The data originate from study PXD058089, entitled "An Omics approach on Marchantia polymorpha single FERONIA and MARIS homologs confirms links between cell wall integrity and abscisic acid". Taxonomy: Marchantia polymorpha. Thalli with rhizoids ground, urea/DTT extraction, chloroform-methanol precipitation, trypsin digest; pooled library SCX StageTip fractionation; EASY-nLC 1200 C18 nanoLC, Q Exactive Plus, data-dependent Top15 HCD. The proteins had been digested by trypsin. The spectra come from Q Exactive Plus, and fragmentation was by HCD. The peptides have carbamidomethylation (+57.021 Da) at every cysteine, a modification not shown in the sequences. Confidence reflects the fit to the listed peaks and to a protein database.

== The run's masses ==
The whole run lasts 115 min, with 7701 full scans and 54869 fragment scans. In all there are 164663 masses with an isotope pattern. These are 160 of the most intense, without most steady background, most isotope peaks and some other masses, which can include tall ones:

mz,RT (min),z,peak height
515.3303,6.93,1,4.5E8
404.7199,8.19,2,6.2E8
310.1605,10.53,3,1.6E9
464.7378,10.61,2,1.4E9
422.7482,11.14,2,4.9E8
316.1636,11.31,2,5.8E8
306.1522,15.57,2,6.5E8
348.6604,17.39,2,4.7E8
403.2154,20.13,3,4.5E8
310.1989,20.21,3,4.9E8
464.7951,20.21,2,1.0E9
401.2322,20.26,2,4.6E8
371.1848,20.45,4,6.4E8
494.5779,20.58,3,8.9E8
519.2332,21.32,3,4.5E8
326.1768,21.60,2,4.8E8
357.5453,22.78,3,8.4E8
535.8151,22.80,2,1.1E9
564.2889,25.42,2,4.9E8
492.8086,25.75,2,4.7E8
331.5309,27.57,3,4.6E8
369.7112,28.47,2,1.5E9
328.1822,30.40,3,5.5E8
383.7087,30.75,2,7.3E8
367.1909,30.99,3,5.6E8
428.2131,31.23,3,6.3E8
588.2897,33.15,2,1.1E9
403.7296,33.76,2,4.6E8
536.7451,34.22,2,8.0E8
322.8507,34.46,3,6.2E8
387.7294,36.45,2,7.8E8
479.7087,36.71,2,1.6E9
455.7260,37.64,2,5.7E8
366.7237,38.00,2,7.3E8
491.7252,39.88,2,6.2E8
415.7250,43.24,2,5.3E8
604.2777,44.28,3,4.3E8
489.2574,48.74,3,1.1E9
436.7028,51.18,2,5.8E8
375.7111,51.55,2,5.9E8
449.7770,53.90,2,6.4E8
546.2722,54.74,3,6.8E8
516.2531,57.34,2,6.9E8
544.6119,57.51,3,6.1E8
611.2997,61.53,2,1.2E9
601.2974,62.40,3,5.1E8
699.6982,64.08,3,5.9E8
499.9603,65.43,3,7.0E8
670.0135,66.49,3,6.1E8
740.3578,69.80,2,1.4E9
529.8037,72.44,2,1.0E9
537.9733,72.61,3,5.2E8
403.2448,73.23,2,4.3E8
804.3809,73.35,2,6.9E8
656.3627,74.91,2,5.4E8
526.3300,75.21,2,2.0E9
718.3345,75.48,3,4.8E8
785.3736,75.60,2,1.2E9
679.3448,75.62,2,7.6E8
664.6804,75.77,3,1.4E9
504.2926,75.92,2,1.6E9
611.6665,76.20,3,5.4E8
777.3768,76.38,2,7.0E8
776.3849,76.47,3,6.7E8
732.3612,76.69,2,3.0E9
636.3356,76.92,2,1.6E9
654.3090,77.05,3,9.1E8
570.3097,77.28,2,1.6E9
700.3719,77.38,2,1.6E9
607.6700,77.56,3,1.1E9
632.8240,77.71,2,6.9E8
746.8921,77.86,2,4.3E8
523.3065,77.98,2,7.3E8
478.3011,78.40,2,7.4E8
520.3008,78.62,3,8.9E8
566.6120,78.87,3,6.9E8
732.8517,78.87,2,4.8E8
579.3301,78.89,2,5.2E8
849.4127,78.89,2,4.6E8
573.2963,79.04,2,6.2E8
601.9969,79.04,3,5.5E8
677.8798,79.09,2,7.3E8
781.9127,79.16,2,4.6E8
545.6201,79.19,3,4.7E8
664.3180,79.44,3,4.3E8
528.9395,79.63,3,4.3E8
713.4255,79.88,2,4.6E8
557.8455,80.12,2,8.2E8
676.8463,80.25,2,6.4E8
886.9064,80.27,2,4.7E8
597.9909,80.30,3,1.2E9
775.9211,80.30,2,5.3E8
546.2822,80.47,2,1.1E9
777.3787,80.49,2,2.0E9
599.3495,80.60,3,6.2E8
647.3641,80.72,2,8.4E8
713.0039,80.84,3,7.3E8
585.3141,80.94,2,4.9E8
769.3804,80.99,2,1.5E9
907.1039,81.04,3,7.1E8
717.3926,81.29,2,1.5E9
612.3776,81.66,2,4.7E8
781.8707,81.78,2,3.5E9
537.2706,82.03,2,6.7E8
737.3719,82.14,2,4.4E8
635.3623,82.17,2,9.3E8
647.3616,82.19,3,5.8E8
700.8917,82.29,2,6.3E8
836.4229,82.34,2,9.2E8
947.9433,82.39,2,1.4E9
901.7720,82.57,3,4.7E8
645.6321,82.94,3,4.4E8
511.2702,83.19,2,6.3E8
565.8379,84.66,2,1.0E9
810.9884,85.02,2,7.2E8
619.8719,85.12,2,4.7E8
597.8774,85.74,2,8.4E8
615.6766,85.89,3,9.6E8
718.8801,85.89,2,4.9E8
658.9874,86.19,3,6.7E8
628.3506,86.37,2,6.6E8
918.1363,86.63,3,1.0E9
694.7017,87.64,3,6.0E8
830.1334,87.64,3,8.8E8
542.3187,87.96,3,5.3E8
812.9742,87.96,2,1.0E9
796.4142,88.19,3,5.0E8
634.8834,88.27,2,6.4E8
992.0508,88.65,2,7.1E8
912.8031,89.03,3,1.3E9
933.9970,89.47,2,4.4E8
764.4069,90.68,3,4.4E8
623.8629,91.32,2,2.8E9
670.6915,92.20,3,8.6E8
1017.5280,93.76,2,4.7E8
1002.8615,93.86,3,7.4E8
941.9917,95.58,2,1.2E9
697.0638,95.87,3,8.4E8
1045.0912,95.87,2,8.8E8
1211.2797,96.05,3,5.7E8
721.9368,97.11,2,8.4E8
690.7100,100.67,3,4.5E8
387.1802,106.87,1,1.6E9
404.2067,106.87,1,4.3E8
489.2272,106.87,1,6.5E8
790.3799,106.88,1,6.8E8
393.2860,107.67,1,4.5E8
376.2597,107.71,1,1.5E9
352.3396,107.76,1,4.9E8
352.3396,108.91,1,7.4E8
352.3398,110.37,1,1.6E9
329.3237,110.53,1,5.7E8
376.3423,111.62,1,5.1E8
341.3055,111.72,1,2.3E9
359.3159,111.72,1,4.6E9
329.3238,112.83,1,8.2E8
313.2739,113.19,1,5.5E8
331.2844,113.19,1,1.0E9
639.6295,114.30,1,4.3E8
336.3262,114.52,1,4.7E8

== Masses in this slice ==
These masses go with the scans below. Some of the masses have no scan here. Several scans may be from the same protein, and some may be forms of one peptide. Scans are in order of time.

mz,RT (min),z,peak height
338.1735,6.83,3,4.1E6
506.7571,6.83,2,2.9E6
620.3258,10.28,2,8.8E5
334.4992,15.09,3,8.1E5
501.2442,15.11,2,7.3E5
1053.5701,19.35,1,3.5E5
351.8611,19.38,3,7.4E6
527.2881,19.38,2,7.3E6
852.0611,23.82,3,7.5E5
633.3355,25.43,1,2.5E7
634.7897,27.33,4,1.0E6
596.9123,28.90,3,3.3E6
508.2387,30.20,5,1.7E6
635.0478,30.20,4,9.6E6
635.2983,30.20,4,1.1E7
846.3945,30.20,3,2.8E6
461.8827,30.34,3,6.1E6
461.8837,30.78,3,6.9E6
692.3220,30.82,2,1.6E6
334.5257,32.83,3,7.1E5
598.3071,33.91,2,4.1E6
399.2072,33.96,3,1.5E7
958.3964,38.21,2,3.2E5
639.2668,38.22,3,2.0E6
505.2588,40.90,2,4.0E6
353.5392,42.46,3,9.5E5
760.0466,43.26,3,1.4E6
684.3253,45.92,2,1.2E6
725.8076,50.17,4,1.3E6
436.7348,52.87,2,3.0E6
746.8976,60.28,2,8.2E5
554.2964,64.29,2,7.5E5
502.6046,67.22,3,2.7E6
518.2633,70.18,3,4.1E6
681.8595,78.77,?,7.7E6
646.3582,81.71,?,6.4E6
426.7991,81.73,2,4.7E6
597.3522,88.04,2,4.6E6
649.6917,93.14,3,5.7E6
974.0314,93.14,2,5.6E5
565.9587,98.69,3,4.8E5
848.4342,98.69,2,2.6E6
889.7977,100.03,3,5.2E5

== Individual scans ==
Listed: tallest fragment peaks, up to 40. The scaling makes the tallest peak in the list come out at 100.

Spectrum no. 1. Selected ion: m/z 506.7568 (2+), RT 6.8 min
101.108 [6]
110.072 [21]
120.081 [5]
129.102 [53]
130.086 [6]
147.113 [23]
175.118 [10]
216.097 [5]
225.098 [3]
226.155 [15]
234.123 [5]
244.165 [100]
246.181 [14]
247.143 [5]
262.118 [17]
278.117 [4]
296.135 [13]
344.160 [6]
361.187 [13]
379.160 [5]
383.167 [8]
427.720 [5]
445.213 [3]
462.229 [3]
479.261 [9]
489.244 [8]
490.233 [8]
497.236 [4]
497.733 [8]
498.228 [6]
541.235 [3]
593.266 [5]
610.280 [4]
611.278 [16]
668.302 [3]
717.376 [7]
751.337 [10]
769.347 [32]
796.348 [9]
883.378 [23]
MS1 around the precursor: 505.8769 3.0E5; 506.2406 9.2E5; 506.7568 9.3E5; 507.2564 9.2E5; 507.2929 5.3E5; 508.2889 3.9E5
Matched peaks: 244.165 [y2] | 129.102 [y1-H2O] | 769.347 [b8] | 147.113 [y1] | 110.072 [imm H] | 262.118 [b6-H2O++] | 226.155 [y2-H2O] | 296.135 [b3] | 751.337 [b8-H2O] | 383.167 [b4] | 717.376 [y7] | 130.086 [y1-NH3] | 101.108 [imm K] | 427.720 [y8++] | 541.235 [b6] | 225.098 [internal HS]
Ranked matches:
* TGHSGTLDPK (0.99)

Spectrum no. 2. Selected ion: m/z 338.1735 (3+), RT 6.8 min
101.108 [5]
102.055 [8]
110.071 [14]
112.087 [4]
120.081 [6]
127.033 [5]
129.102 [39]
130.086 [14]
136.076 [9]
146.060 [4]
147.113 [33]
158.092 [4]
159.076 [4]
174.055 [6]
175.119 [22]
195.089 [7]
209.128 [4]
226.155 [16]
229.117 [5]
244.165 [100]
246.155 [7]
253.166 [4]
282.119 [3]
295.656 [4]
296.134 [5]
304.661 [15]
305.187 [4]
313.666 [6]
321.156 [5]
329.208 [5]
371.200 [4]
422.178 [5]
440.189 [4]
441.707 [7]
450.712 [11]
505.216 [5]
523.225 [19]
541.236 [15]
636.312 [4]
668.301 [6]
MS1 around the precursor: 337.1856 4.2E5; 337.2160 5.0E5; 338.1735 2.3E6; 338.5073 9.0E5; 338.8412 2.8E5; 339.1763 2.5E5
Same neutral mass as scan 1, in a different charge state and at about the same time. Shared peaks include that scan's b3, b6, y1 and y2.
Matched peaks: 244.165 [y2] | 129.102 [y1-H2O] | 147.113 [y1] | 523.225 [b6-H2O] | 226.155 [y2-H2O] | 541.236 [b6] | 110.071 [imm H] | 130.086 [y1-NH3] | 195.089 [internal GH] | 296.134 [b3] | 229.117 [internal LD] | 101.108 [imm K] | 422.178 [b5-H2O] | 440.189 [b5] | 636.312 [b7-H2O] | 159.076 [b2] | 282.119 [internal GHS]
Ranked matches:
* TGHSGTLDPK (0.99)

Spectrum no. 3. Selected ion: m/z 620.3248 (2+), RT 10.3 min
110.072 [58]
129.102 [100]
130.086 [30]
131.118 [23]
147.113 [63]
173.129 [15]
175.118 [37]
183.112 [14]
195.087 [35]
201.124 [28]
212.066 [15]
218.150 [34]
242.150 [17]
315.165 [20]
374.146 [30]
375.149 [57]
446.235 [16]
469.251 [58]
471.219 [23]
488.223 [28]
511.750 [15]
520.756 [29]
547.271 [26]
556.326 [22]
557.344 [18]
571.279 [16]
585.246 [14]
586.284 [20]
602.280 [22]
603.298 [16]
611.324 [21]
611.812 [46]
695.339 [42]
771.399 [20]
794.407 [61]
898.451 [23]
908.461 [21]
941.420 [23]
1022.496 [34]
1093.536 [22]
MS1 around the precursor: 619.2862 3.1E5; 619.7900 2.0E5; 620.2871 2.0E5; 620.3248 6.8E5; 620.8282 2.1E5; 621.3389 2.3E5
Matched peaks: 129.102 [y1-H2O] | 147.113 [y1] | 794.407 [b7] | 469.251 [b4] | 611.812 [precursor-NH3++] | 695.339 [b6] | 1022.496 [b9] | 218.150 [y2] | 130.086 [y1-NH3] | 201.124 [y2-NH3] | 547.271 [b10++] | 1093.536 [b10] | 611.324 [precursor-H2O++] | 908.461 [b8] | 315.165 [y3-NH3] | 771.399 [y7] | 446.235 [y4] | 511.750 [b9++]
Ranked matches:
* RSPQPEVNNAK (0.99)

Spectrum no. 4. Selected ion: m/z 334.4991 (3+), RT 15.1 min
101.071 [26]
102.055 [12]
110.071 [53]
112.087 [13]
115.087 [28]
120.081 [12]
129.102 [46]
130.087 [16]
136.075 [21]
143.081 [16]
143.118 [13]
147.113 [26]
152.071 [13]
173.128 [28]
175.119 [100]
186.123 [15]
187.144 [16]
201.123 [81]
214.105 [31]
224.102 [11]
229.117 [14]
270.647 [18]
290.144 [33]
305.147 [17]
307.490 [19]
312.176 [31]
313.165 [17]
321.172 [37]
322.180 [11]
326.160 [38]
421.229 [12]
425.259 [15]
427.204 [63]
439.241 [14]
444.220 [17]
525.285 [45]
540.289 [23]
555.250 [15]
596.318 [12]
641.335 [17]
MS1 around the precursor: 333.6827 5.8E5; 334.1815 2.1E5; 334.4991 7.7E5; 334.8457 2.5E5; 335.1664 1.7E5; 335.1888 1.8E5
Matched peaks: 175.119 [y1] | 427.204 [y3] | 110.071 [imm H] | 321.172 [y5++] | 290.144 [y2] | 214.105 [y3++] | 540.289 [y4] | 270.647 [y4++] | 313.165 [precursor-CH4SO+++] | 641.335 [y5] | 112.087 [imm R-NH3]
Ranked matches:
* M[Oxidation]NVTLHDR (0.99)

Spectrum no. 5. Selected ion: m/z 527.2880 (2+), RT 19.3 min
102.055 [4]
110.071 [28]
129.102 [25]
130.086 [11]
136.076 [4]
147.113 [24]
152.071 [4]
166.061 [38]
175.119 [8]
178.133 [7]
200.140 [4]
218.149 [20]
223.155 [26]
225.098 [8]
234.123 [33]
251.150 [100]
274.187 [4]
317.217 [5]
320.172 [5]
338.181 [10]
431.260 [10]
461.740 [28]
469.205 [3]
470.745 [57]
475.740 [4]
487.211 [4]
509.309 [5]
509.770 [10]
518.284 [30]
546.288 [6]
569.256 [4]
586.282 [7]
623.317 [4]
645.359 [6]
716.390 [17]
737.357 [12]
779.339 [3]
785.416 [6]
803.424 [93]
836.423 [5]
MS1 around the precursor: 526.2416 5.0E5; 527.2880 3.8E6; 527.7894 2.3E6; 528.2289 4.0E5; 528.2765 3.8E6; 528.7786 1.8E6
Matched peaks: 251.150 [b2] | 803.424 [y8] | 470.745 [y9++] | 518.284 [precursor-H2O++] | 461.740 [y9-H2O++] | 110.071 [imm H] | 223.155 [a2] | 129.102 [y1-H2O] | 147.113 [y1] | 218.149 [y2] | 716.390 [y7] | 737.357 [b7] | 130.086 [y1-NH3] | 431.260 [y4] | 338.181 [b3] | 225.098 [internal HS] | 546.288 [y5] | 645.359 [y6] | 785.416 [y8-H2O] | 317.217 [y3] | 320.172 [b3-H2O] | 836.423 [b8] | 623.317 [b6] | 200.140 [y2-H2O]
Ranked matches:
* LHSAVDNVAK (0.99)

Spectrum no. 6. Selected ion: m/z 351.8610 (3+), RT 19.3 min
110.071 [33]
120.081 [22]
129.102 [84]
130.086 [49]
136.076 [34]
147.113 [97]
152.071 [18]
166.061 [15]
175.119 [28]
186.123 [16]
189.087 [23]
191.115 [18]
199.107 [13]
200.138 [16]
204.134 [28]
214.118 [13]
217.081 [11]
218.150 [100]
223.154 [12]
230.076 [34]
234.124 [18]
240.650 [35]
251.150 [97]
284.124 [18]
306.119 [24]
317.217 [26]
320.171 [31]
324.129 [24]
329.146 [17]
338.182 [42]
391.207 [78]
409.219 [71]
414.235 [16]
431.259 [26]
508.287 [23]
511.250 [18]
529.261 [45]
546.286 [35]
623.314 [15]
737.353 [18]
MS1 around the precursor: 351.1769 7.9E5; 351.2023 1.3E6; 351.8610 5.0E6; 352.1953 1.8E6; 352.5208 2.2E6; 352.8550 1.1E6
Same neutral mass as scan 5, in a different charge state and at about the same time. Shared peaks include that scan's b3, b6, b7, y1, y2, y3, y4 and y5.
Matched peaks: 218.150 [y2] | 147.113 [y1] | 251.150 [b2] | 129.102 [y1-H2O] | 391.207 [b4-H2O] | 409.219 [b4] | 130.086 [y1-NH3] | 529.261 [y5-NH3] | 338.182 [b3] | 546.286 [y5] | 230.076 [internal DN] | 110.071 [imm H] | 320.171 [b3-H2O] | 317.217 [y3] | 431.259 [y4] | 508.287 [b5] | 737.353 [b7] | 329.146 [internal VDN] | 414.235 [y4-NH3] | 200.138 [y2-H2O] | 186.123 [internal NV-CO] | 623.314 [b6] | 214.118 [internal NV] | 223.154 [a2]
Ranked matches:
* LHSAVDNVAK (0.99)

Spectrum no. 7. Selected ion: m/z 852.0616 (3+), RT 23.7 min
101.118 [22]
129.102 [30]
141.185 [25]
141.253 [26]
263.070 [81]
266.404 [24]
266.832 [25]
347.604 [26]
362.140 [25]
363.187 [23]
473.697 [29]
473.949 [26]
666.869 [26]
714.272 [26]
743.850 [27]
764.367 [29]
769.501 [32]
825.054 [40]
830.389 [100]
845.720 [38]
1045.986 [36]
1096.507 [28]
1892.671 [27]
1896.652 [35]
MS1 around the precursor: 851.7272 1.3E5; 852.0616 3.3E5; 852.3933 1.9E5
Matched peaks: 830.389 [precursor-CH4SO+++] | 263.070 [b2] | 845.720 [precursor-H2O+++] | 1045.986 [y21++] | 129.102 [y1-H2O] | 764.367 [y23+++] | 1096.507 [y22++] | 743.850 [y15++] | 362.140 [b3] | 363.187 [y3]
Ranked matches:
* DM[Oxidation]VTGQKPGHGAGTGHATDDQISEK picked at isotope +1 (0.60)
* anything else (0.40)

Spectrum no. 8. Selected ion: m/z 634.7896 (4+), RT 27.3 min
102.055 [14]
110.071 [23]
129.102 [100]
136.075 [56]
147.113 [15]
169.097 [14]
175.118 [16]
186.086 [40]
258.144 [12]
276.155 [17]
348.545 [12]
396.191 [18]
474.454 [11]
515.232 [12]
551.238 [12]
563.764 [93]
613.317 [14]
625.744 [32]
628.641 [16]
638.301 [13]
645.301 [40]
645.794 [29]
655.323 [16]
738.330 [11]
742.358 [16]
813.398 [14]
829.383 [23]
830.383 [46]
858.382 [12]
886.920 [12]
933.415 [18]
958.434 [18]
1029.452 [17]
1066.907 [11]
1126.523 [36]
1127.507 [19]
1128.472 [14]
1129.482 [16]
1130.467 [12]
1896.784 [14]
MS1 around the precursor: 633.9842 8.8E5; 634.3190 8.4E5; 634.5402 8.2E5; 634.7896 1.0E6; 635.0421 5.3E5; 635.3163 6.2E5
Matched peaks: none
Ranked matches: no reliable match

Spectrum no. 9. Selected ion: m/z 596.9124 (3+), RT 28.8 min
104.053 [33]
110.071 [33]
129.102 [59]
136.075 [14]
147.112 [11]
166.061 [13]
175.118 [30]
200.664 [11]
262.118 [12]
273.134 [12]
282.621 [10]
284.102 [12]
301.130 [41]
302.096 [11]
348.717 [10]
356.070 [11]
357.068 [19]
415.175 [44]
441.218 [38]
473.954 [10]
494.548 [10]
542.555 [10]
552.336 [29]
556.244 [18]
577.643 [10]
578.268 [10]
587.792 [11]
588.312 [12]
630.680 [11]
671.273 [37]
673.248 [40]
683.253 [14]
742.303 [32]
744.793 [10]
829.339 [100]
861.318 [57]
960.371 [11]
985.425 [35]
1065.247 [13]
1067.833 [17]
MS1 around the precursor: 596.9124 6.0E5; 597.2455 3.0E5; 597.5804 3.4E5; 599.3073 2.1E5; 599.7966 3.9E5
Matched peaks: 829.339 [y7] | 861.318 [b8] | 415.175 [y7++] | 301.130 [b2] | 673.248 [b6] | 441.218 [y3] | 671.273 [y5] | 985.425 [y9] | 110.071 [imm H] | 104.053 [imm M] | 742.303 [y6] | 175.118 [y1] | 556.244 [y4] | 136.075 [imm Y] | 273.134 [a2] | 302.096 [internal DEG] | 960.371 [b9] | 744.793 [y14++] | 542.555 [y15+++]
Ranked matches:
* YHDEGAMGVSADDHER (0.99)

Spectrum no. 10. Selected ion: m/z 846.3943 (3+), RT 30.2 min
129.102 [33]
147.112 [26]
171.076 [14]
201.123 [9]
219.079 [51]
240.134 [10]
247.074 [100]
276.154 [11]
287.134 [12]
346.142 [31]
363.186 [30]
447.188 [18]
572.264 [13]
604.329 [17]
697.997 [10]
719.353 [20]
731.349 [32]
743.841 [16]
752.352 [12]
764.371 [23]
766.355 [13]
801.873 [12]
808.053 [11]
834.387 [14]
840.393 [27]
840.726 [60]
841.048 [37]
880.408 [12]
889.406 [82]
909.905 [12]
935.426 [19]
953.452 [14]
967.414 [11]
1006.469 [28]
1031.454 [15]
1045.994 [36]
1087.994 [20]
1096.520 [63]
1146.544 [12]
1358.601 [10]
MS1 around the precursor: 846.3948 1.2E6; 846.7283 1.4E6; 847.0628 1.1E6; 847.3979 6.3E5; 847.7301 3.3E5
Matched peaks: 247.074 [b2] | 889.406 [y18++] | 1096.520 [y22++] | 840.726 [precursor-H2O+++ M+1] | 219.079 [a2] | 1045.994 [y21++] | 129.102 [y1-H2O] | 731.349 [y22+++] | 346.142 [b3] | 363.186 [y3] | 1006.469 [y9] | 840.393 [precursor-H2O+++] | 147.112 [y1] | 764.371 [y23+++] | 719.353 [y6] | 1087.994 [b22++] | 935.426 [y8] | 447.188 [b4] | 604.329 [y5] | 743.841 [y15++] | 1031.454 [b21++] | 953.452 [y19++] | 834.387 [y7] | 572.264 [y10++] | 766.355 [b16++] | 909.905 [b19++] | 287.134 [internal TGQ] | 880.408 [y18-H2O++] | 801.873 [b17++] | 276.154 [y2] | 808.053 [y24+++] | 201.123 [internal VT]
Ranked matches:
* DMVTGQKPGHGAGTGHATDDQISEK (0.99)

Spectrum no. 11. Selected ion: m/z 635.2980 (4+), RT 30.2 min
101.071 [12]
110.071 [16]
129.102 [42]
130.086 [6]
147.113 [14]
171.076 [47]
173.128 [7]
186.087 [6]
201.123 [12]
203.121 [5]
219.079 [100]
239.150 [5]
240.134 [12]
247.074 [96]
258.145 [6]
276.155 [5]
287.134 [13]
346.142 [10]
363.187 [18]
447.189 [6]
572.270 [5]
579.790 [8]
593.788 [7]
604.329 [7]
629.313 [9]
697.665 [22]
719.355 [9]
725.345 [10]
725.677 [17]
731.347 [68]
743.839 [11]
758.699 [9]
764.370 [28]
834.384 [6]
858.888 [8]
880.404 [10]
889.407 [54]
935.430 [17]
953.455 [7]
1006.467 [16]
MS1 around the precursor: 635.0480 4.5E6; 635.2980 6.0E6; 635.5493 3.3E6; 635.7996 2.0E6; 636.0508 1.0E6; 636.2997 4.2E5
Matched peaks: 219.079 [a2] | 247.074 [b2] | 731.347 [y22+++] | 889.407 [y18++] | 129.102 [y1-H2O] | 764.370 [y23+++] | 697.665 [y21+++] | 363.187 [y3] | 935.430 [y8] | 110.071 [imm H] | 1006.467 [y9] | 147.113 [y1] | 287.134 [internal TGQ] | 201.123 [internal VT] | 101.071 [imm Q] | 743.839 [y15++] | 346.142 [b3] | 880.404 [y18-H2O++] | 719.355 [y6] | 953.455 [y19++] | 604.329 [y5] | 173.128 [internal VT-CO] | 130.086 [y1-NH3] | 186.087 [internal GQ] | 834.384 [y7] | 447.189 [b4] | 258.145 [y2-H2O] | 276.155 [y2] | 572.270 [y10++]
Ranked matches:
* DMVTGQKPGHGAGTGHATDDQISEK picked at isotope +1 (0.99)

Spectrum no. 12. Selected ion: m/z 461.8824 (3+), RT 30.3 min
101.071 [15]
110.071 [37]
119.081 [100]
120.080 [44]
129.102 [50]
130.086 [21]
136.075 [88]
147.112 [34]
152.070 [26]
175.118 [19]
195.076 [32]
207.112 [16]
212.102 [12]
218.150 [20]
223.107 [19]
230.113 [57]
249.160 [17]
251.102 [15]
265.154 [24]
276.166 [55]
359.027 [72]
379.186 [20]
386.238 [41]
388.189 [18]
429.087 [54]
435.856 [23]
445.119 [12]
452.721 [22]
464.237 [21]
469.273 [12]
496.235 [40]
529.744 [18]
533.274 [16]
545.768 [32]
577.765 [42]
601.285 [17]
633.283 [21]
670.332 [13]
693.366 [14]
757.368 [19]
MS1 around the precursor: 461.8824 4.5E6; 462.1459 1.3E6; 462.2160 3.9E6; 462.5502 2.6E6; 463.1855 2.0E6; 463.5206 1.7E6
Matched peaks: 136.075 [imm Y] | 230.113 [b2] | 129.102 [y1-H2O] | 120.080 [imm F] | 577.765 [y10++] | 386.238 [y4] | 496.235 [y9++] | 110.071 [imm H] | 147.112 [y1] | 545.768 [y10-CH4SO++] | 452.721 [y8++] | 633.283 [y11-NH3++] | 464.237 [y9-CH4SO++] | 130.086 [y1-NH3] | 379.186 [y7++] | 218.150 [y2] | 757.368 [y7] | 223.107 [internal YS-CO] | 533.274 [y5] | 251.102 [internal YS] | 101.071 [imm Q] | 693.366 [y7-CH4SO] | 670.332 [y6] | 212.102 [b2-H2O] | 469.273 [y5-CH4SO]
Ranked matches:
* TQYSFSHM[Oxidation]PAAK (0.99)

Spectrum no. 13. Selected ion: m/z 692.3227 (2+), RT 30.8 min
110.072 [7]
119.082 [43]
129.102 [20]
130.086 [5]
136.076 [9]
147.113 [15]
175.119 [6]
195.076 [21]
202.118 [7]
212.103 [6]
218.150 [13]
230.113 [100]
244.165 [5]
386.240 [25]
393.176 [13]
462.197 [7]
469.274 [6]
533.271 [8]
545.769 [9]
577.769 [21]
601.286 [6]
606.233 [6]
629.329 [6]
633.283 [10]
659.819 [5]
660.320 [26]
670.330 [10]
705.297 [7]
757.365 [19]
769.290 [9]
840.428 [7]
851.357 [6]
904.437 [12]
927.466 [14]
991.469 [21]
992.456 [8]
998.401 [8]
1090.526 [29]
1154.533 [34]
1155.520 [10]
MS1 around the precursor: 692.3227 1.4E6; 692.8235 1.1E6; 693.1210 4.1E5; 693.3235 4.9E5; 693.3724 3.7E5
The same neutral mass as scan 12, in a different charge state and at about the same time. Recurring here: that scan's b2, y1, y2, y4, y5, y6, y7 and y10++.
Matched peaks: 230.113 [b2] | 1154.533 [y10] | 1090.526 [y10-CH4SO] | 660.320 [precursor-CH4SO++] | 386.240 [y4] | 991.469 [y9] | 577.769 [y10++] | 129.102 [y1-H2O] | 757.365 [y7] | 147.113 [y1] | 927.466 [y9-CH4SO] | 393.176 [b3] | 218.150 [y2] | 904.437 [y8] | 633.283 [y11-NH3++] | 670.330 [y6] | 545.769 [y10-CH4SO++] | 136.076 [imm Y] | 533.271 [y5] | 998.401 [b8] | 202.118 [a2] | 110.072 [imm H] | 462.197 [b4-H2O] | 851.357 [b7] | 212.103 [b2-H2O] | 469.274 [y5-CH4SO] | 130.086 [y1-NH3]
Ranked matches:
* TQYSFSHM[Oxidation]PAAK (0.99)

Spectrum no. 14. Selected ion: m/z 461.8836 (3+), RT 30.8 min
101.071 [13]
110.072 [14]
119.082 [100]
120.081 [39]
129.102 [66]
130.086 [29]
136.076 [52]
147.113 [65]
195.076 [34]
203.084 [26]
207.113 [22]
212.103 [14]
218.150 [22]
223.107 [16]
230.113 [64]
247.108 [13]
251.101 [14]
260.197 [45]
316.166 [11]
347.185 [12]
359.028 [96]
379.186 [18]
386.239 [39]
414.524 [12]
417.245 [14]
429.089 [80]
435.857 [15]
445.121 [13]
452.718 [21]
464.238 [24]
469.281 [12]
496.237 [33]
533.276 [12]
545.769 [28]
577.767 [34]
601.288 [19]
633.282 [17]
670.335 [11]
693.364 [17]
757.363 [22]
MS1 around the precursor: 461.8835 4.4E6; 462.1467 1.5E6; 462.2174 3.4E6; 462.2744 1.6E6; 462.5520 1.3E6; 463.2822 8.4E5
The same neutral mass as scan 13, in a different charge state and at about the same time. Shared peaks include scan 13's b2, y1, y2, y4, y5, y6, y7 and y10++.
Matched peaks: 129.102 [y1-H2O] | 147.113 [y1] | 230.113 [b2] | 136.076 [imm Y] | 120.081 [imm F] | 386.239 [y4] | 577.767 [y10++] | 496.237 [y9++] | 130.086 [y1-NH3] | 545.769 [y10-CH4SO++] | 464.238 [y9-CH4SO++] | 218.150 [y2] | 757.363 [y7] | 452.718 [y8++] | 379.186 [y7++] | 633.282 [y11-NH3++] | 693.364 [y7-CH4SO] | 223.107 [internal YS-CO] | 110.072 [imm H] | 251.101 [internal YS] | 212.103 [b2-H2O] | 101.071 [imm Q] | 347.185 [y7-CH4SO++] | 533.276 [y5] | 670.335 [y6]
Ranked matches:
* TQYSFSHM[Oxidation]PAAK (0.99)

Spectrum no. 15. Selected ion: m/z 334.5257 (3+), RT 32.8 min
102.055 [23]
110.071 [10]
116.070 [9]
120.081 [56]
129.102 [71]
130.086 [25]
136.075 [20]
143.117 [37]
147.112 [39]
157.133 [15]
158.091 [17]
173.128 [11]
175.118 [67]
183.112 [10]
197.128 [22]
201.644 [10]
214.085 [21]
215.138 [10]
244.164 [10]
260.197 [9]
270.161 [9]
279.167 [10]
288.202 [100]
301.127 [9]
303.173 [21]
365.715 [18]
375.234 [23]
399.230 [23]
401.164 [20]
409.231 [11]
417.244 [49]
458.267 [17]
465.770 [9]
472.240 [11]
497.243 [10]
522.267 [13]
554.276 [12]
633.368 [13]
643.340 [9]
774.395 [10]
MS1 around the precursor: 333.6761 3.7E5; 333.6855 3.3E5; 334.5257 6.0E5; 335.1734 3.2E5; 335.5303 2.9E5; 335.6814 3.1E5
Matched peaks: 288.202 [y2] | 175.118 [y1] | 417.244 [y3] | 102.055 [imm E] | 399.230 [y3-H2O] | 158.091 [y1-NH3] | 472.240 [b4] | 774.395 [y6]
Ranked matches:
* VKDEIELR (0.75)
* KVDEELLR (0.20)

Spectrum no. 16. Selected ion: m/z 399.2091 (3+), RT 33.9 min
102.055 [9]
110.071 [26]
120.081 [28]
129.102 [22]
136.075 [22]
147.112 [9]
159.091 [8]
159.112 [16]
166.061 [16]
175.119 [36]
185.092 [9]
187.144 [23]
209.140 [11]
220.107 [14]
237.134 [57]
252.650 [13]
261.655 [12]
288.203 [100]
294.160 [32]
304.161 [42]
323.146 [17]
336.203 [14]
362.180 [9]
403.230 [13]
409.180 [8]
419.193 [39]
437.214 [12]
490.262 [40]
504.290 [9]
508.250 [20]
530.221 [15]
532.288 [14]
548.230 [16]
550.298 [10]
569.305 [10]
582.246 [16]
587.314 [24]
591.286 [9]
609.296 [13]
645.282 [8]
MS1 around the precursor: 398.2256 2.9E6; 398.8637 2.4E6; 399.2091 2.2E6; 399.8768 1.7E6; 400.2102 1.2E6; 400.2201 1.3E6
Matched peaks: 288.203 [y2] | 237.134 [b2] | 490.262 [y4] | 175.119 [y1] | 294.160 [y5++] | 110.071 [imm H] | 587.314 [y5] | 508.250 [b5] | 336.203 [b3] | 403.230 [y3] | 609.296 [b6] | 209.140 [a2] | 569.305 [y5-H2O] | 185.092 [internal PS] | 591.286 [b6-H2O] | 409.180 [internal HVGD]
Ranked matches:
* VHVGDTPSDIR (0.99)

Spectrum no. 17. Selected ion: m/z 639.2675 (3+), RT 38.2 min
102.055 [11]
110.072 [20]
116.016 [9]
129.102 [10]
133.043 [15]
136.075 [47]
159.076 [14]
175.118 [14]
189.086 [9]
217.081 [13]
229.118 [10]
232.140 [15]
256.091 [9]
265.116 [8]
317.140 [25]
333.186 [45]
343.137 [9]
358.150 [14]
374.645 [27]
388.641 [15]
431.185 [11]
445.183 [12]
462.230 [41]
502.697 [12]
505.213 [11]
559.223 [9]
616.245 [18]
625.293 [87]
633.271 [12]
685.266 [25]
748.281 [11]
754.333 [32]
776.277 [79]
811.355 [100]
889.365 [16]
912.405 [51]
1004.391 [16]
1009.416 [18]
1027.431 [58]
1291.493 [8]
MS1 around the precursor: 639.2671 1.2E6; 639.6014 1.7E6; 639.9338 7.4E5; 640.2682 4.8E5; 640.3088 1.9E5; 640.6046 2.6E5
Matched peaks: 811.355 [y7] | 625.293 [y5] | 776.277 [b8] | 1027.431 [y9] | 912.405 [y8] | 136.075 [imm Y] | 333.186 [y3] | 462.230 [y4] | 754.333 [y6] | 110.072 [imm H] | 1009.416 [y9-H2O] | 616.245 [b7] | 1004.391 [b10] | 889.365 [b9] | 133.043 [imm C(cam)] | 388.641 [b8++] | 232.140 [y2] | 358.150 [b3] | 175.118 [y1] | 159.076 [internal TG] | 217.081 [internal DT] | 502.697 [b10++] | 445.183 [b4] | 748.281 [a8] | 102.055 [imm E] | 505.213 [y9-H2O++] | 229.118 [internal ID] | 189.086 [internal DT-CO] | 559.223 [b6] | 1291.493 [b13]
Ranked matches:
* YGHSGGGCIDTGEYETGR (0.99)

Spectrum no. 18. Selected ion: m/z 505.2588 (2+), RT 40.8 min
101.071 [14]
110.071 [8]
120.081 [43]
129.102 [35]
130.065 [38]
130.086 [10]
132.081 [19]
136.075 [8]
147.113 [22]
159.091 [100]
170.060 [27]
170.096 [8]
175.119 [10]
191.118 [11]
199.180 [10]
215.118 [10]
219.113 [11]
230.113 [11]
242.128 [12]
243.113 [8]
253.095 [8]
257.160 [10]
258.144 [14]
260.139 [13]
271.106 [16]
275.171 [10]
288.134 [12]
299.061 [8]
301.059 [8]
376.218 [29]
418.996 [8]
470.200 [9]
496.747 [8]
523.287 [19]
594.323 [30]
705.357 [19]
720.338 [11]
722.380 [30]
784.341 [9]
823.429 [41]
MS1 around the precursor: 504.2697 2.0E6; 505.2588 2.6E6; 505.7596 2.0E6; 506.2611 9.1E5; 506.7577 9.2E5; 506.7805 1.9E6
Matched peaks: 159.091 [imm W] | 120.081 [imm F] | 823.429 [y7] | 129.102 [y1-H2O] | 722.380 [y6] | 594.323 [y5] | 376.218 [y3] | 147.113 [y1] | 705.357 [y6-NH3] | 523.287 [y4] | 101.071 [imm Q] | 258.144 [y2-NH3] | 260.139 [a2] | 288.134 [b2] | 230.113 [internal TQ] | 219.113 [internal AF] | 191.118 [internal AF-CO] | 130.086 [y1-NH3] | 275.171 [y2] | 257.160 [y2-H2O] | 470.200 [b4-NH3] | 496.747 [precursor-NH3++]
Ranked matches:
* WTQAFTQK (0.99)

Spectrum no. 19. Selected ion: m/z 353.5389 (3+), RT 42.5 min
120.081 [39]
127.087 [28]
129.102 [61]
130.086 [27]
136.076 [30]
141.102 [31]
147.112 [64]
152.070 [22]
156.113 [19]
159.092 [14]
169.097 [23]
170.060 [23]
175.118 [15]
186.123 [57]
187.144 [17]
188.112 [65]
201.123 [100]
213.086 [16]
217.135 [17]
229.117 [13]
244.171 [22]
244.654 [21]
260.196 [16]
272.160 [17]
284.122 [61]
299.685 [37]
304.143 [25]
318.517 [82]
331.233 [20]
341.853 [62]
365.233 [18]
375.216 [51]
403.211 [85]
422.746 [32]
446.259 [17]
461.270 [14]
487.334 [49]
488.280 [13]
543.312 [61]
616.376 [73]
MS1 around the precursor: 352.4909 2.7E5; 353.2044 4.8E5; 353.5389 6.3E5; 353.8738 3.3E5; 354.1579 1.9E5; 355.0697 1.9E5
Matched peaks: 403.211 [b3] | 147.112 [y1] | 284.122 [internal PDA] | 129.102 [y1-H2O] | 543.312 [y5] | 375.216 [a3] | 130.086 [y1-NH3] | 304.143 [b2] | 331.233 [y3] | 272.160 [y5++] | 446.259 [y4] | 260.196 [y2]
Ranked matches:
* RM[Oxidation]VIPDALK (0.99)

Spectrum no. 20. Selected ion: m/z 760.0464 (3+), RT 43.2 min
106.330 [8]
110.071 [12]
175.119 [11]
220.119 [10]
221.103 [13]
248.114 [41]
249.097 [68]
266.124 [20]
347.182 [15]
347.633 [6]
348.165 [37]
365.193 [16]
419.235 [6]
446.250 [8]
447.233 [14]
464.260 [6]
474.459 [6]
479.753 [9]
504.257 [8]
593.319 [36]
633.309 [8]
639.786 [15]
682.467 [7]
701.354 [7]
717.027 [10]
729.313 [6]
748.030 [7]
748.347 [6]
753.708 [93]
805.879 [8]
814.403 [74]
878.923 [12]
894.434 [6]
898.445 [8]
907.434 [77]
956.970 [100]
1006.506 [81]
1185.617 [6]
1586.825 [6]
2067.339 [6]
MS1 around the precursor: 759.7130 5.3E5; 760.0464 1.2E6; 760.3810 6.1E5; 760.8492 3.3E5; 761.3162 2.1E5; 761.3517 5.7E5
Matched peaks: 956.970 [y17++] | 753.708 [precursor-H2O+++] | 1006.506 [y18++] | 907.434 [y16++] | 814.403 [y14++] | 249.097 [b2-NH3] | 248.114 [b2-H2O] | 348.165 [b3-NH3] | 593.319 [y10++] | 266.124 [b2] | 365.193 [b3] | 347.182 [b3-H2O] | 447.233 [b4-NH3] | 878.923 [y15++] | 110.071 [imm H] | 175.119 [y1] | 717.027 [y19+++] | 479.753 [y8++] | 446.250 [b4-H2O] | 504.257 [b5-NH3] | 701.354 [y12++] | 464.260 [b4]
Ranked matches:
* QHVVGEPETDVQPSSENLRR picked at isotope +1 (0.90)

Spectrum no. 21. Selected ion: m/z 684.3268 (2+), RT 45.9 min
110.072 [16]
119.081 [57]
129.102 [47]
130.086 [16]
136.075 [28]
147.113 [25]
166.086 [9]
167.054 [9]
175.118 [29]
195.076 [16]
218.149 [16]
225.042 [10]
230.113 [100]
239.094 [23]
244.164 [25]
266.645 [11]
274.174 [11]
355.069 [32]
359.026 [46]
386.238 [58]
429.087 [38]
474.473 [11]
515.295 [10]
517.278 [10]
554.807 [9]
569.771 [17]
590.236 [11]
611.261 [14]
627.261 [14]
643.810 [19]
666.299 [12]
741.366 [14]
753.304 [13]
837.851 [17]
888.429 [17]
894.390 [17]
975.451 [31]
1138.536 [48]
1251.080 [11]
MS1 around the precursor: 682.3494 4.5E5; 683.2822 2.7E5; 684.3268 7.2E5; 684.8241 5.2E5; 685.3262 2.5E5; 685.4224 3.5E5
Compared with scan 12, this peptide measures about 15.99 Da lighter. The peaks in common include scan 12's b2, y1, y2 and y4. Moved by the same mass, divided by the ion's charge: scan 12's y5 to 517.278, y7 to 741.366, y10++ to 569.771.
Matched peaks: 230.113 [b2] | 386.238 [y4] | 1138.536 [y10] | 129.102 [y1-H2O] | 136.075 [imm Y] | 147.113 [y1] | 569.771 [y10++] | 888.429 [y8] | 110.072 [imm H] | 218.149 [y2] | 130.086 [y1-NH3] | 611.261 [b11++] | 741.366 [y7] | 517.278 [y5]
Ranked matches:
* TQYSFSHMPAAK (0.99)

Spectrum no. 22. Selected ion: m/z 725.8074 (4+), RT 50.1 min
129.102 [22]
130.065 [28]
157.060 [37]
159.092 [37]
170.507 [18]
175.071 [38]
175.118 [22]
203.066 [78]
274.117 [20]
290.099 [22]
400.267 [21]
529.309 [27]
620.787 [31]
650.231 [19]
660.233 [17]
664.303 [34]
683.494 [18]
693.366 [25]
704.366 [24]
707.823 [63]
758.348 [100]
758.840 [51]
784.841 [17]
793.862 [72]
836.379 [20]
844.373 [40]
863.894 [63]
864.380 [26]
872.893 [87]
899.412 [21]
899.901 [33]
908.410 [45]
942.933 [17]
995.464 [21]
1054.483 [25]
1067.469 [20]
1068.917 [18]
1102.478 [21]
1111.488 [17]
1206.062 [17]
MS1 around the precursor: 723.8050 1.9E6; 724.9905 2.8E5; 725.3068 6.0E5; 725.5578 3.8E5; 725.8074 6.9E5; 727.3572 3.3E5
Matched peaks: 758.348 [y13++] | 872.893 [y16++] | 203.066 [b2] | 793.862 [y14++] | 707.823 [y12++] | 863.894 [y16-H2O++] | 908.410 [y17++] | 844.373 [y15++] | 175.071 [a2] | 159.092 [imm W] | 664.303 [y11++] | 899.901 [y17-NH3++] | 620.787 [y10++] | 529.309 [y4] | 864.380 [y16-NH3++] | 1054.483 [y9] | 129.102 [y1-H2O] | 290.099 [b3] | 899.412 [y17-H2O++] | 1102.478 [y22-NH3++] | 400.267 [y3] | 995.464 [y19++] | 274.117 [internal SW] | 1067.469 [y21++] | 660.233 [b6-H2O] | 942.933 [y18-H2O++]
Ranked matches:
* SDSDSWSGSSSAGTATSSWGSHEDERPK picked at isotope +2 (0.99)

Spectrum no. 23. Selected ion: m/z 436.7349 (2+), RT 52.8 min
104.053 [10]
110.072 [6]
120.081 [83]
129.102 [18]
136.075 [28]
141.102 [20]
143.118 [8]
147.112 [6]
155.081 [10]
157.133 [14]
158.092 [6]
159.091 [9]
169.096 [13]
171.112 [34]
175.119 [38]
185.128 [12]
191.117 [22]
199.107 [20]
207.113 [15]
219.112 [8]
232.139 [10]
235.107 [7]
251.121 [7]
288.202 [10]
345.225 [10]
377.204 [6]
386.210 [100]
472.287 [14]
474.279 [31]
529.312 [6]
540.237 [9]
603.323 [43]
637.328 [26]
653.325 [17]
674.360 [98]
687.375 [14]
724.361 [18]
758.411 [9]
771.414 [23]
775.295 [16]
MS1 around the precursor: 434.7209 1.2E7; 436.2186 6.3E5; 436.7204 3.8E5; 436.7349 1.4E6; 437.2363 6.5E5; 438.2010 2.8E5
Matched peaks: 386.210 [y6++] | 674.360 [y5] | 603.323 [y4] | 175.119 [y1] | 171.112 [a2] | 474.279 [y3] | 771.414 [y6] | 141.102 [internal PA-CO] | 199.107 [b2] | 169.096 [internal PA] | 288.202 [y2] | 159.091 [imm W] | 158.092 [y1-NH3] | 377.204 [y6-H2O++]
Ranked matches:
* TPAEWLR (0.99)

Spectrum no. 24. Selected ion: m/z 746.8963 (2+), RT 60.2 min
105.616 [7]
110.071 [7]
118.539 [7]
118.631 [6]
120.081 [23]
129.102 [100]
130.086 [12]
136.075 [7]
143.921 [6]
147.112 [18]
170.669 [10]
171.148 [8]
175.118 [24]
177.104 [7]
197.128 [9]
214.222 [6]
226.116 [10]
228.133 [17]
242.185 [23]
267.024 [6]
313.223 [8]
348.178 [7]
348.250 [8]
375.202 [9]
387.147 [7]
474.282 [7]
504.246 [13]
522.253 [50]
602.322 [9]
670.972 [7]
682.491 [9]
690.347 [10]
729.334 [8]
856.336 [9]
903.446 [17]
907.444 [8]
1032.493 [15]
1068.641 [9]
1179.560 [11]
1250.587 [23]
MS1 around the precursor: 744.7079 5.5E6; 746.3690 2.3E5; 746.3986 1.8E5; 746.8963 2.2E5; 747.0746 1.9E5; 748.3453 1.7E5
Matched peaks: 129.102 [y1-H2O] | 522.253 [y4] | 242.185 [b2] | 120.081 [imm F] | 1250.587 [y11] | 147.112 [y1] | 903.446 [y8] | 1032.493 [y9] | 504.246 [y4-H2O] | 130.086 [y1-NH3] | 1179.560 [y10] | 313.223 [b3] | 136.075 [imm Y]
Ranked matches:
* LKAFEGVPQPYDK picked at isotope +1 (0.99)

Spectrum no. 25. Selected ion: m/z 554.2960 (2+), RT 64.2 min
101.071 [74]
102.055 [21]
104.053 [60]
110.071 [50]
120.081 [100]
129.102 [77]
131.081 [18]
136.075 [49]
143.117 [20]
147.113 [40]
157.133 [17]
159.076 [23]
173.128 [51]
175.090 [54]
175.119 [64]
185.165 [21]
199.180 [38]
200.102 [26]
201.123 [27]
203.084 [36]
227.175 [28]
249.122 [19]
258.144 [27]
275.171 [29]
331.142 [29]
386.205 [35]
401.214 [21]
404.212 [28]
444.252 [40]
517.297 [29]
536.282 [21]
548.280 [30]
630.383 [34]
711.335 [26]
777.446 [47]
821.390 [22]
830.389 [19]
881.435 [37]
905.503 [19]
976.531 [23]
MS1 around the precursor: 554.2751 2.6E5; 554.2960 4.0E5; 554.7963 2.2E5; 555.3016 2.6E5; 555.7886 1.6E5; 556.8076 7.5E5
Matched peaks: 120.081 [imm F] | 129.102 [y1-H2O] | 101.071 [imm Q] | 104.053 [imm M] | 175.090 [a2] | 777.446 [y6] | 147.113 [y1] | 444.252 [y7-H2O++] | 199.180 [internal II-CO] | 203.084 [b2] | 386.205 [y3-H2O] | 630.383 [y5] | 517.297 [y4] | 331.142 [b3] | 275.171 [y2] | 227.175 [internal II] | 404.212 [y3] | 258.144 [y2-NH3] | 200.102 [internal AQ] | 102.055 [imm E] | 905.503 [y7]
Ranked matches:
* MAQFIIEQK (0.50)
* MAQFLIEQK (0.50)

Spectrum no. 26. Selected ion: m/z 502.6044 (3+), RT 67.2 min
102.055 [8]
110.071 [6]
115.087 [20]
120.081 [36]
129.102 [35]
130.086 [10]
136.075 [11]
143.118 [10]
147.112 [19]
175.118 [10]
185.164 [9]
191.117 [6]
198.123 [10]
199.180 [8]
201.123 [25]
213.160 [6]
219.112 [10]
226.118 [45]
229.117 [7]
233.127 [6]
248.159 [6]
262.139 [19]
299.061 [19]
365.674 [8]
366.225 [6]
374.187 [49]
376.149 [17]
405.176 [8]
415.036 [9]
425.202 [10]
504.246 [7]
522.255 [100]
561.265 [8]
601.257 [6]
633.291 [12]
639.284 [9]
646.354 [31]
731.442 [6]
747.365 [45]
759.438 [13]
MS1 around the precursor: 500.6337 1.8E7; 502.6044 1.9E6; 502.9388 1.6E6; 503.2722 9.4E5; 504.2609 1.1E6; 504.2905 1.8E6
Matched peaks: 522.255 [y4] | 374.187 [y6++] | 226.118 [internal PQ] | 747.365 [y6] | 120.081 [imm F] | 129.102 [y1-H2O] | 646.354 [b6] | 262.139 [y2] | 147.112 [y1] | 376.149 [internal PYD] | 759.438 [b7] | 633.291 [y5-NH3] | 136.075 [imm Y] | 198.123 [internal PQ-CO] | 425.202 [y3] | 130.086 [y1-NH3] | 219.112 [internal AF] | 365.674 [y6-NH3++] | 102.055 [imm E] | 405.176 [internal AFEG] | 504.246 [y4-H2O] | 191.117 [internal AF-CO] | 731.442 [a7] | 601.257 [internal PQPYD]
Ranked matches:
* LKAFEGIPQPYDK (0.99)

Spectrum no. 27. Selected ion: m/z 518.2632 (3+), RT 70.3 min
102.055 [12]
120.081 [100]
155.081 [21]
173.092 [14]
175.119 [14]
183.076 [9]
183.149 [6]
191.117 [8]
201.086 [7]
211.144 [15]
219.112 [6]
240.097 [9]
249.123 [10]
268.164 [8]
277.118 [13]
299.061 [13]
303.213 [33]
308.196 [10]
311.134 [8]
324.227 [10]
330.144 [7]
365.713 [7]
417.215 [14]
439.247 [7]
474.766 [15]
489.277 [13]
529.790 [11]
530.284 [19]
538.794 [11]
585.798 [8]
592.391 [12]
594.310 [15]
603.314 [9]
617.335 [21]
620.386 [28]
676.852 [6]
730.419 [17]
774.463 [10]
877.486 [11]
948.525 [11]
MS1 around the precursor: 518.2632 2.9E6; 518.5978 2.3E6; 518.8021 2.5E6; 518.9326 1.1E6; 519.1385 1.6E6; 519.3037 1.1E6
Matched peaks: 120.081 [imm F] | 303.213 [y2] | 617.335 [y5] | 530.284 [y9-NH3++] | 730.419 [y6] | 594.310 [y10-H2O++] | 474.766 [y8++] | 173.092 [a2] | 175.119 [y1] | 277.118 [internal FE] | 489.277 [y4] | 102.055 [a1] | 538.794 [y9++] | 877.486 [y7] | 529.790 [y9-H2O++] | 948.525 [y8] | 249.123 [internal FE-CO] | 603.314 [y10++] | 183.076 [b2-H2O] | 191.117 [internal AF-CO] | 439.247 [y7++] | 201.086 [b2] | 330.144 [b3-H2O] | 365.713 [y6++] | 219.112 [internal AF] | 676.852 [y11++]
Ranked matches:
* EAFEQAFLQADKR (0.99)

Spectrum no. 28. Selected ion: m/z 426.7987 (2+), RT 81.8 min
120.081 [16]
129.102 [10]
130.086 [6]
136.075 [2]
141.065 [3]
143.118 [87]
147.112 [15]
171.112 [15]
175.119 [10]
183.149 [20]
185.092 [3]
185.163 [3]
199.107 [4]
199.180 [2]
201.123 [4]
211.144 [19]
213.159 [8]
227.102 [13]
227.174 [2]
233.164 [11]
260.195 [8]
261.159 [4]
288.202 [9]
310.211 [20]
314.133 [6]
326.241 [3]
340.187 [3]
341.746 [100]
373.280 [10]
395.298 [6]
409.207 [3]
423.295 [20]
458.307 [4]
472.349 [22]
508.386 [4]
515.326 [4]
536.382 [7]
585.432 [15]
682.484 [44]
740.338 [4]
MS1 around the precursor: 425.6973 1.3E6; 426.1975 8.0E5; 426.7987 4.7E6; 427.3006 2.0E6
Matched peaks: 341.746 [y6++] | 143.118 [a2] | 682.484 [y6] | 472.349 [y4] | 183.149 [internal IP-CO] | 423.295 [internal IPLV] | 310.211 [internal PLV] | 211.144 [internal IP] | 585.432 [y5] | 147.112 [y1] | 171.112 [b2] | 129.102 [y1-H2O] | 373.280 [y3] | 213.159 [internal LV] | 260.195 [y2] | 536.382 [internal PLVLL] | 130.086 [y1-NH3] | 326.241 [internal LVL] | 185.163 [internal LV-CO] | 227.174 [internal LL] | 199.180 [internal LL-CO]
Ranked matches:
* GIPLVLLK (0.95)

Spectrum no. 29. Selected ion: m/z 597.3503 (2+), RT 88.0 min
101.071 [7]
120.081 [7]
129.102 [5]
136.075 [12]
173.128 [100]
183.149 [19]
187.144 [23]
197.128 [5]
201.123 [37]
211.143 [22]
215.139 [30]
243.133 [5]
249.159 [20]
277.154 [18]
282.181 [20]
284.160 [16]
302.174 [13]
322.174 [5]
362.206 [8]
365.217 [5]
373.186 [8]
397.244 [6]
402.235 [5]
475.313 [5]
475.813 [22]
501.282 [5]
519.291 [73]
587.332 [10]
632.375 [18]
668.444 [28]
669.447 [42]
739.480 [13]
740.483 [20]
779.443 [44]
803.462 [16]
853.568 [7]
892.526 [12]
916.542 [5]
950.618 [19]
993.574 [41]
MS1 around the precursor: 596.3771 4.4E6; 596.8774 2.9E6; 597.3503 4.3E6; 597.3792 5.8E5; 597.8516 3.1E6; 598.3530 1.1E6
Matched peaks: 173.128 [a2] | 519.291 [y5] | 779.443 [y7] | 993.574 [y9] | 201.123 [b2] | 215.139 [internal TL] | 187.144 [internal TL-CO] | 211.143 [internal LP] | 183.149 [internal LP-CO] | 632.375 [y6] | 284.160 [b3-H2O] | 302.174 [b3] | 892.526 [y8] | 362.206 [internal TLF] | 373.186 [internal PGFA] | 120.081 [imm F] | 397.244 [b4-H2O] | 197.128 [internal TL-H2O] | 129.102 [y1-H2O] | 365.217 [y3]
Ranked matches:
* TVTLFLPGFAK (0.99)

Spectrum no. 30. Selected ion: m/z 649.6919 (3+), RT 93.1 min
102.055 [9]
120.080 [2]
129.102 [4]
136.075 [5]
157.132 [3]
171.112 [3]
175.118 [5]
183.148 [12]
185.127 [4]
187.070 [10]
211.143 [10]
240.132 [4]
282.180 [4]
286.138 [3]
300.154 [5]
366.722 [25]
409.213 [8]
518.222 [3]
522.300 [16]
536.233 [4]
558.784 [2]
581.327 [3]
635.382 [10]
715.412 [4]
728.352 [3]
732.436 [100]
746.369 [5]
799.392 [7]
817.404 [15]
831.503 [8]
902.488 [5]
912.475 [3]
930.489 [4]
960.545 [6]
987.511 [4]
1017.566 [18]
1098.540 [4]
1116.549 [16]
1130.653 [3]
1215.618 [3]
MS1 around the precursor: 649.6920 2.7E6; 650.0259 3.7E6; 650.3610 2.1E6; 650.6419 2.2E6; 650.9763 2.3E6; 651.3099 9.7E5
Matched peaks: 732.436 [y6] | 366.722 [y6++] | 1017.566 [y9] | 522.300 [y4] | 1116.549 [b10] | 817.404 [b7] | 183.148 [internal PL-CO] | 187.070 [internal GE] | 635.382 [y5] | 211.143 [internal PL] | 102.055 [a1] | 831.503 [y7] | 409.213 [y3] | 799.392 [b7-H2O] | 960.545 [y8] | 300.154 [internal LGE] | 175.118 [y1] | 746.369 [b6] | 902.488 [a8] | 136.075 [imm Y] | 282.180 [internal PLA] | 930.489 [b8] | 185.127 [internal LA] | 987.511 [b9] | 1098.540 [b10-H2O] | 240.132 [b2-H2O] | 536.233 [b4] | 715.412 [y6-NH3] | 1215.618 [b11] | 286.138 [internal GEV] | 518.222 [b4-H2O] | 912.475 [b8-H2O] | 728.352 [b6-H2O] | 171.112 [internal LG] | 157.132 [internal LA-CO] | 1130.653 [y10] | 581.327 [internal PLALGE] | 120.080 [imm F] | 558.784 [b10++]
Ranked matches:
* EKYDPLALGEVPLLSFR (0.99)

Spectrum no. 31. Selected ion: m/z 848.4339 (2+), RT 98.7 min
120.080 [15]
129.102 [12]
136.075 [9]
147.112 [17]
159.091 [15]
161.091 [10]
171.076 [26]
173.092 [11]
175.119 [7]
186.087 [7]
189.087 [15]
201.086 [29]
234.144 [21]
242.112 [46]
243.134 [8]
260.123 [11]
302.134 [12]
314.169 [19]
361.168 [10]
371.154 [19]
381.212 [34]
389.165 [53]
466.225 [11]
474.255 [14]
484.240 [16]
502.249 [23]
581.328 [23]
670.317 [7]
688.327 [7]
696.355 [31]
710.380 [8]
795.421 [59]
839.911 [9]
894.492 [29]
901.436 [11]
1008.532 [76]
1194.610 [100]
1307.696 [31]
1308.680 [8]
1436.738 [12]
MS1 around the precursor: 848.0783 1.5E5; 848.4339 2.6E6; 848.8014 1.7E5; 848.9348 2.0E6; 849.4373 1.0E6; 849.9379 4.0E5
Matched peaks: 1194.610 [y10] | 1008.532 [y9] | 795.421 [y7] | 389.165 [b4] | 242.112 [b3-H2O] | 381.212 [y3] | 696.355 [y6] | 1307.696 [y11] | 894.492 [y8] | 201.086 [internal AE] | 171.076 [b2-H2O] | 581.328 [y5] | 502.249 [b5] | 234.144 [y2] | 314.169 [internal AEL] | 371.154 [b4-H2O] | 147.112 [y1] | 484.240 [b5-H2O] | 120.080 [imm F] | 159.091 [imm W] | 189.087 [b2] | 474.255 [a5] | 1436.738 [y12] | 129.102 [y1-H2O] | 302.134 [internal TAE] | 901.436 [b8] | 260.123 [b3] | 173.092 [internal TA] | 361.168 [a4] | 161.091 [a2] | 839.911 [precursor-NH3++] | 243.134 [internal EL] | 688.327 [b6] | 670.317 [b6-H2O]
Ranked matches:
* STAELWNVVDSIFSK (0.99)

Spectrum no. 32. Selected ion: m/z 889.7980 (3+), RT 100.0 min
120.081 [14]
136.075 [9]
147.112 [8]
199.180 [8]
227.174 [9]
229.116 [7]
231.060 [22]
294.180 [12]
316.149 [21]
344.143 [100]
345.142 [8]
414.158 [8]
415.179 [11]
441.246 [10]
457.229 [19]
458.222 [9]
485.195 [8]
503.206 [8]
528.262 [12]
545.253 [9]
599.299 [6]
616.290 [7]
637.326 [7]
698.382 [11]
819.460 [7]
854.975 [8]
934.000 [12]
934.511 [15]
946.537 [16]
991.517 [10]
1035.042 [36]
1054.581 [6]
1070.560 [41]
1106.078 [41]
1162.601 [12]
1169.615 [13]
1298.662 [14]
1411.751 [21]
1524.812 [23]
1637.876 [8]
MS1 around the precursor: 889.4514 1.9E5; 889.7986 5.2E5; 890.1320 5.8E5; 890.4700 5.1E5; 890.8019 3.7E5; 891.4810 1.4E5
Matched peaks: 344.143 [b3] | 1106.078 [y21++] | 1070.560 [y20++] | 1035.042 [y19++] | 1524.812 [y13] | 231.060 [b2] | 1411.751 [y12] | 316.149 [a3] | 457.229 [b4] | 120.081 [imm F] | 1298.662 [y11] | 1169.615 [y10] | 528.262 [b5] | 934.000 [y17++] | 294.180 [y2] | 1162.601 [y22++] | 698.382 [y6] | 441.246 [y3] | 991.517 [y18++] | 227.174 [internal LL] | 199.180 [internal LL-CO] | 1637.876 [y14] | 147.112 [y1] | 854.975 [y15++] | 229.116 [internal DL] | 819.460 [y14++] | 599.299 [b6] | 1054.581 [y9]
Ranked matches:
* DDLLAASDGTAIILEDLKDSGIFFK (0.99)

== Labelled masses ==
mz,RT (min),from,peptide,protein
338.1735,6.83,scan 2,TGHSGTLDPK,Uncharacterized protein (A0A176W938)
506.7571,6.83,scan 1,TGHSGTLDPK,Uncharacterized protein (A0A176W938)
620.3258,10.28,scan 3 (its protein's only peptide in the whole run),RSPQPEVNNAK,DCD domain-containing protein (A0AAF6BRI3) (rests on one peptide)
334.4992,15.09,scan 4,M[Oxidation]NVTLHDR,Tubby C-terminal domain-containing protein (A0A176VWI5)
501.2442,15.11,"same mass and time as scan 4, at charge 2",M[Oxidation]NVTLHDR,Tubby C-terminal domain-containing protein (A0A176VWI5)
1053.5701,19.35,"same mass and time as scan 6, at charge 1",LHSAVDNVAK,Uncharacterized protein (A0A176W938)
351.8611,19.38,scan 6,LHSAVDNVAK,Uncharacterized protein (A0A176W938)
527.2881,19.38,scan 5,LHSAVDNVAK,Uncharacterized protein (A0A176W938)
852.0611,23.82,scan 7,DM[Oxidation]VTGQKPGHGAGTGHATDDQISEK picked at isotope +1 (uncertain),"Uncharacterized protein (A0A176VC84), if the peptide is right"
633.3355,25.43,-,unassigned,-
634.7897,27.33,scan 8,unassigned,-
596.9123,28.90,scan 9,YHDEGAMGVSADDHER,Uncharacterized protein (A0A176VC84)
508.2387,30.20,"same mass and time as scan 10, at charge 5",DMVTGQKPGHGAGTGHATDDQISEK,Uncharacterized protein (A0A176VC84)
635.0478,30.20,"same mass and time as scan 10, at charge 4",DMVTGQKPGHGAGTGHATDDQISEK,Uncharacterized protein (A0A176VC84)
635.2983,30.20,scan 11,DMVTGQKPGHGAGTGHATDDQISEK picked at isotope +1,Uncharacterized protein (A0A176VC84)
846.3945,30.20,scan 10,DMVTGQKPGHGAGTGHATDDQISEK,Uncharacterized protein (A0A176VC84)
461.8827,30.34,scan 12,TQYSFSHM[Oxidation]PAAK,formate--tetrahydrofolate ligase (A0AAF6BZV5)
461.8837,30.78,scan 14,TQYSFSHM[Oxidation]PAAK,formate--tetrahydrofolate ligase (A0AAF6BZV5)
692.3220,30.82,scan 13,TQYSFSHM[Oxidation]PAAK,formate--tetrahydrofolate ligase (A0AAF6BZV5)
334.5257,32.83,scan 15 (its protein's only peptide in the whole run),VKDEIELR (uncertain),"Bms1-type G domain-containing protein (A0A176VMA5), if the peptide is right (rests on one peptide)"
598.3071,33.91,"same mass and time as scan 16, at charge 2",VHVGDTPSDIR,Uncharacterized protein (A0A176VJD7)
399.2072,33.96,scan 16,VHVGDTPSDIR,Uncharacterized protein (A0A176VJD7)
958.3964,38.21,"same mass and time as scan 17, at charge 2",YGHSGGGCIDTGEYETGR,Tubby C-terminal domain-containing protein (A0A176VWI5)
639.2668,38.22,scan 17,YGHSGGGCIDTGEYETGR,Tubby C-terminal domain-containing protein (A0A176VWI5)
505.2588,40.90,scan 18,WTQAFTQK,protein-serine/threonine phosphatase (A0AAF6BTY1)
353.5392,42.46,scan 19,RM[Oxidation]VIPDALK,Ribosomal protein L13a (A0A176VC95)
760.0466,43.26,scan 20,QHVVGEPETDVQPSSENLRR picked at isotope +1,Uncharacterized protein (A0A176VC84)
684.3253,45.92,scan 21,TQYSFSHMPAAK,formate--tetrahydrofolate ligase (A0AAF6BZV5)
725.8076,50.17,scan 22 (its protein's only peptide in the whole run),SDSDSWSGSSSAGTATSSWGSHEDERPK picked at isotope +2,DCD domain-containing protein (A0AAF6BRI3) (rests on one peptide)
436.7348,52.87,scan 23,TPAEWLR,Uncharacterized protein (A0A176W938)
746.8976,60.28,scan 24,LKAFEGVPQPYDK picked at isotope +1,a variant or close relative of Ribosomal protein L13a (A0A176VC95)
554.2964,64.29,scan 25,MAQFIIEQK (I or L uncertain),Tubby C-terminal domain-containing protein (A0A176VWI5)
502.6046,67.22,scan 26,LKAFEGIPQPYDK,Ribosomal protein L13a (A0A176VC95)
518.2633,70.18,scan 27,EAFEQAFLQADKR,protein-serine/threonine phosphatase (A0AAF6BTY1)
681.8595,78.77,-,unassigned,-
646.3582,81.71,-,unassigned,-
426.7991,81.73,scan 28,GIPLVLLK,Tubby C-terminal domain-containing protein (A0A176VWI5)
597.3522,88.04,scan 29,TVTLFLPGFAK,Anion-transporting ATPase-like domain-containing protein (A0AAF6BVI3)
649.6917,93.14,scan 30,EKYDPLALGEVPLLSFR,Anion-transporting ATPase-like domain-containing protein (A0AAF6BVI3)
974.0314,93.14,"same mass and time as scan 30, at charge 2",EKYDPLALGEVPLLSFR,Anion-transporting ATPase-like domain-containing protein (A0AAF6BVI3)
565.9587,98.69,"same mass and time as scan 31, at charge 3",STAELWNVVDSIFSK,Anion-transporting ATPase-like domain-containing protein (A0AAF6BVI3)
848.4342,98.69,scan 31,STAELWNVVDSIFSK,Anion-transporting ATPase-like domain-containing protein (A0AAF6BVI3)
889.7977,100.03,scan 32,DDLLAASDGTAIILEDLKDSGIFFK,Uncharacterized protein (A0A176VJD7)

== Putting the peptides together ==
- Scans 1, 2, 5, 6 and 23: 3 peptides of Uncharacterized protein (AXG93_4486s1110, A0A176W938). These scans cover residues 122-131, 163-172 and 376-382 of its 557 residues.
- Scans 3 and 22: 2 peptides of DCD domain-containing protein (Mp_6g13020, A0AAF6BRI3). These scans cover residues 6-16 and 269-296 of its 1381 residues.
- Scans 4, 17, 25 and 28: 4 peptides of Tubby C-terminal domain-containing protein (AXG93_3217s1870, A0A176VWI5). These scans cover residues 279-296, 339-347, 387-394 and 396-403 of its 519 residues.
- Scans 9, 10, 11 and 20: 3 peptides of Uncharacterized protein (AXG93_625s1080, A0A176VC84). These scans cover residues 172-187, 200-219 and 240-264 of its 403 residues. Scan 7 may belong here too.
- Scans 16 and 32: 2 peptides of Uncharacterized protein (AXG93_606s1090, A0A176VJD7). These scans cover residues 185-195 and 215-239 of its 244 residues.
- Scans 18 and 27: 2 peptides of protein-serine/threonine phosphatase (Mp_6g19810, A0AAF6BTY1). These scans cover residues 195-207 and 322-329 of its 428 residues.
- Scans 19, 24 and 26: 3 peptides of Ribosomal protein L13a (AXG93_406s1550, A0A176VC95) or of its close relatives.
- Scans 29, 30 and 31: 3 peptides of Anion-transporting ATPase-like domain-containing protein (Mp_7g02840, A0AAF6BVI3). These scans cover residues 239-253, 316-332 and 370-380 of its 432 residues.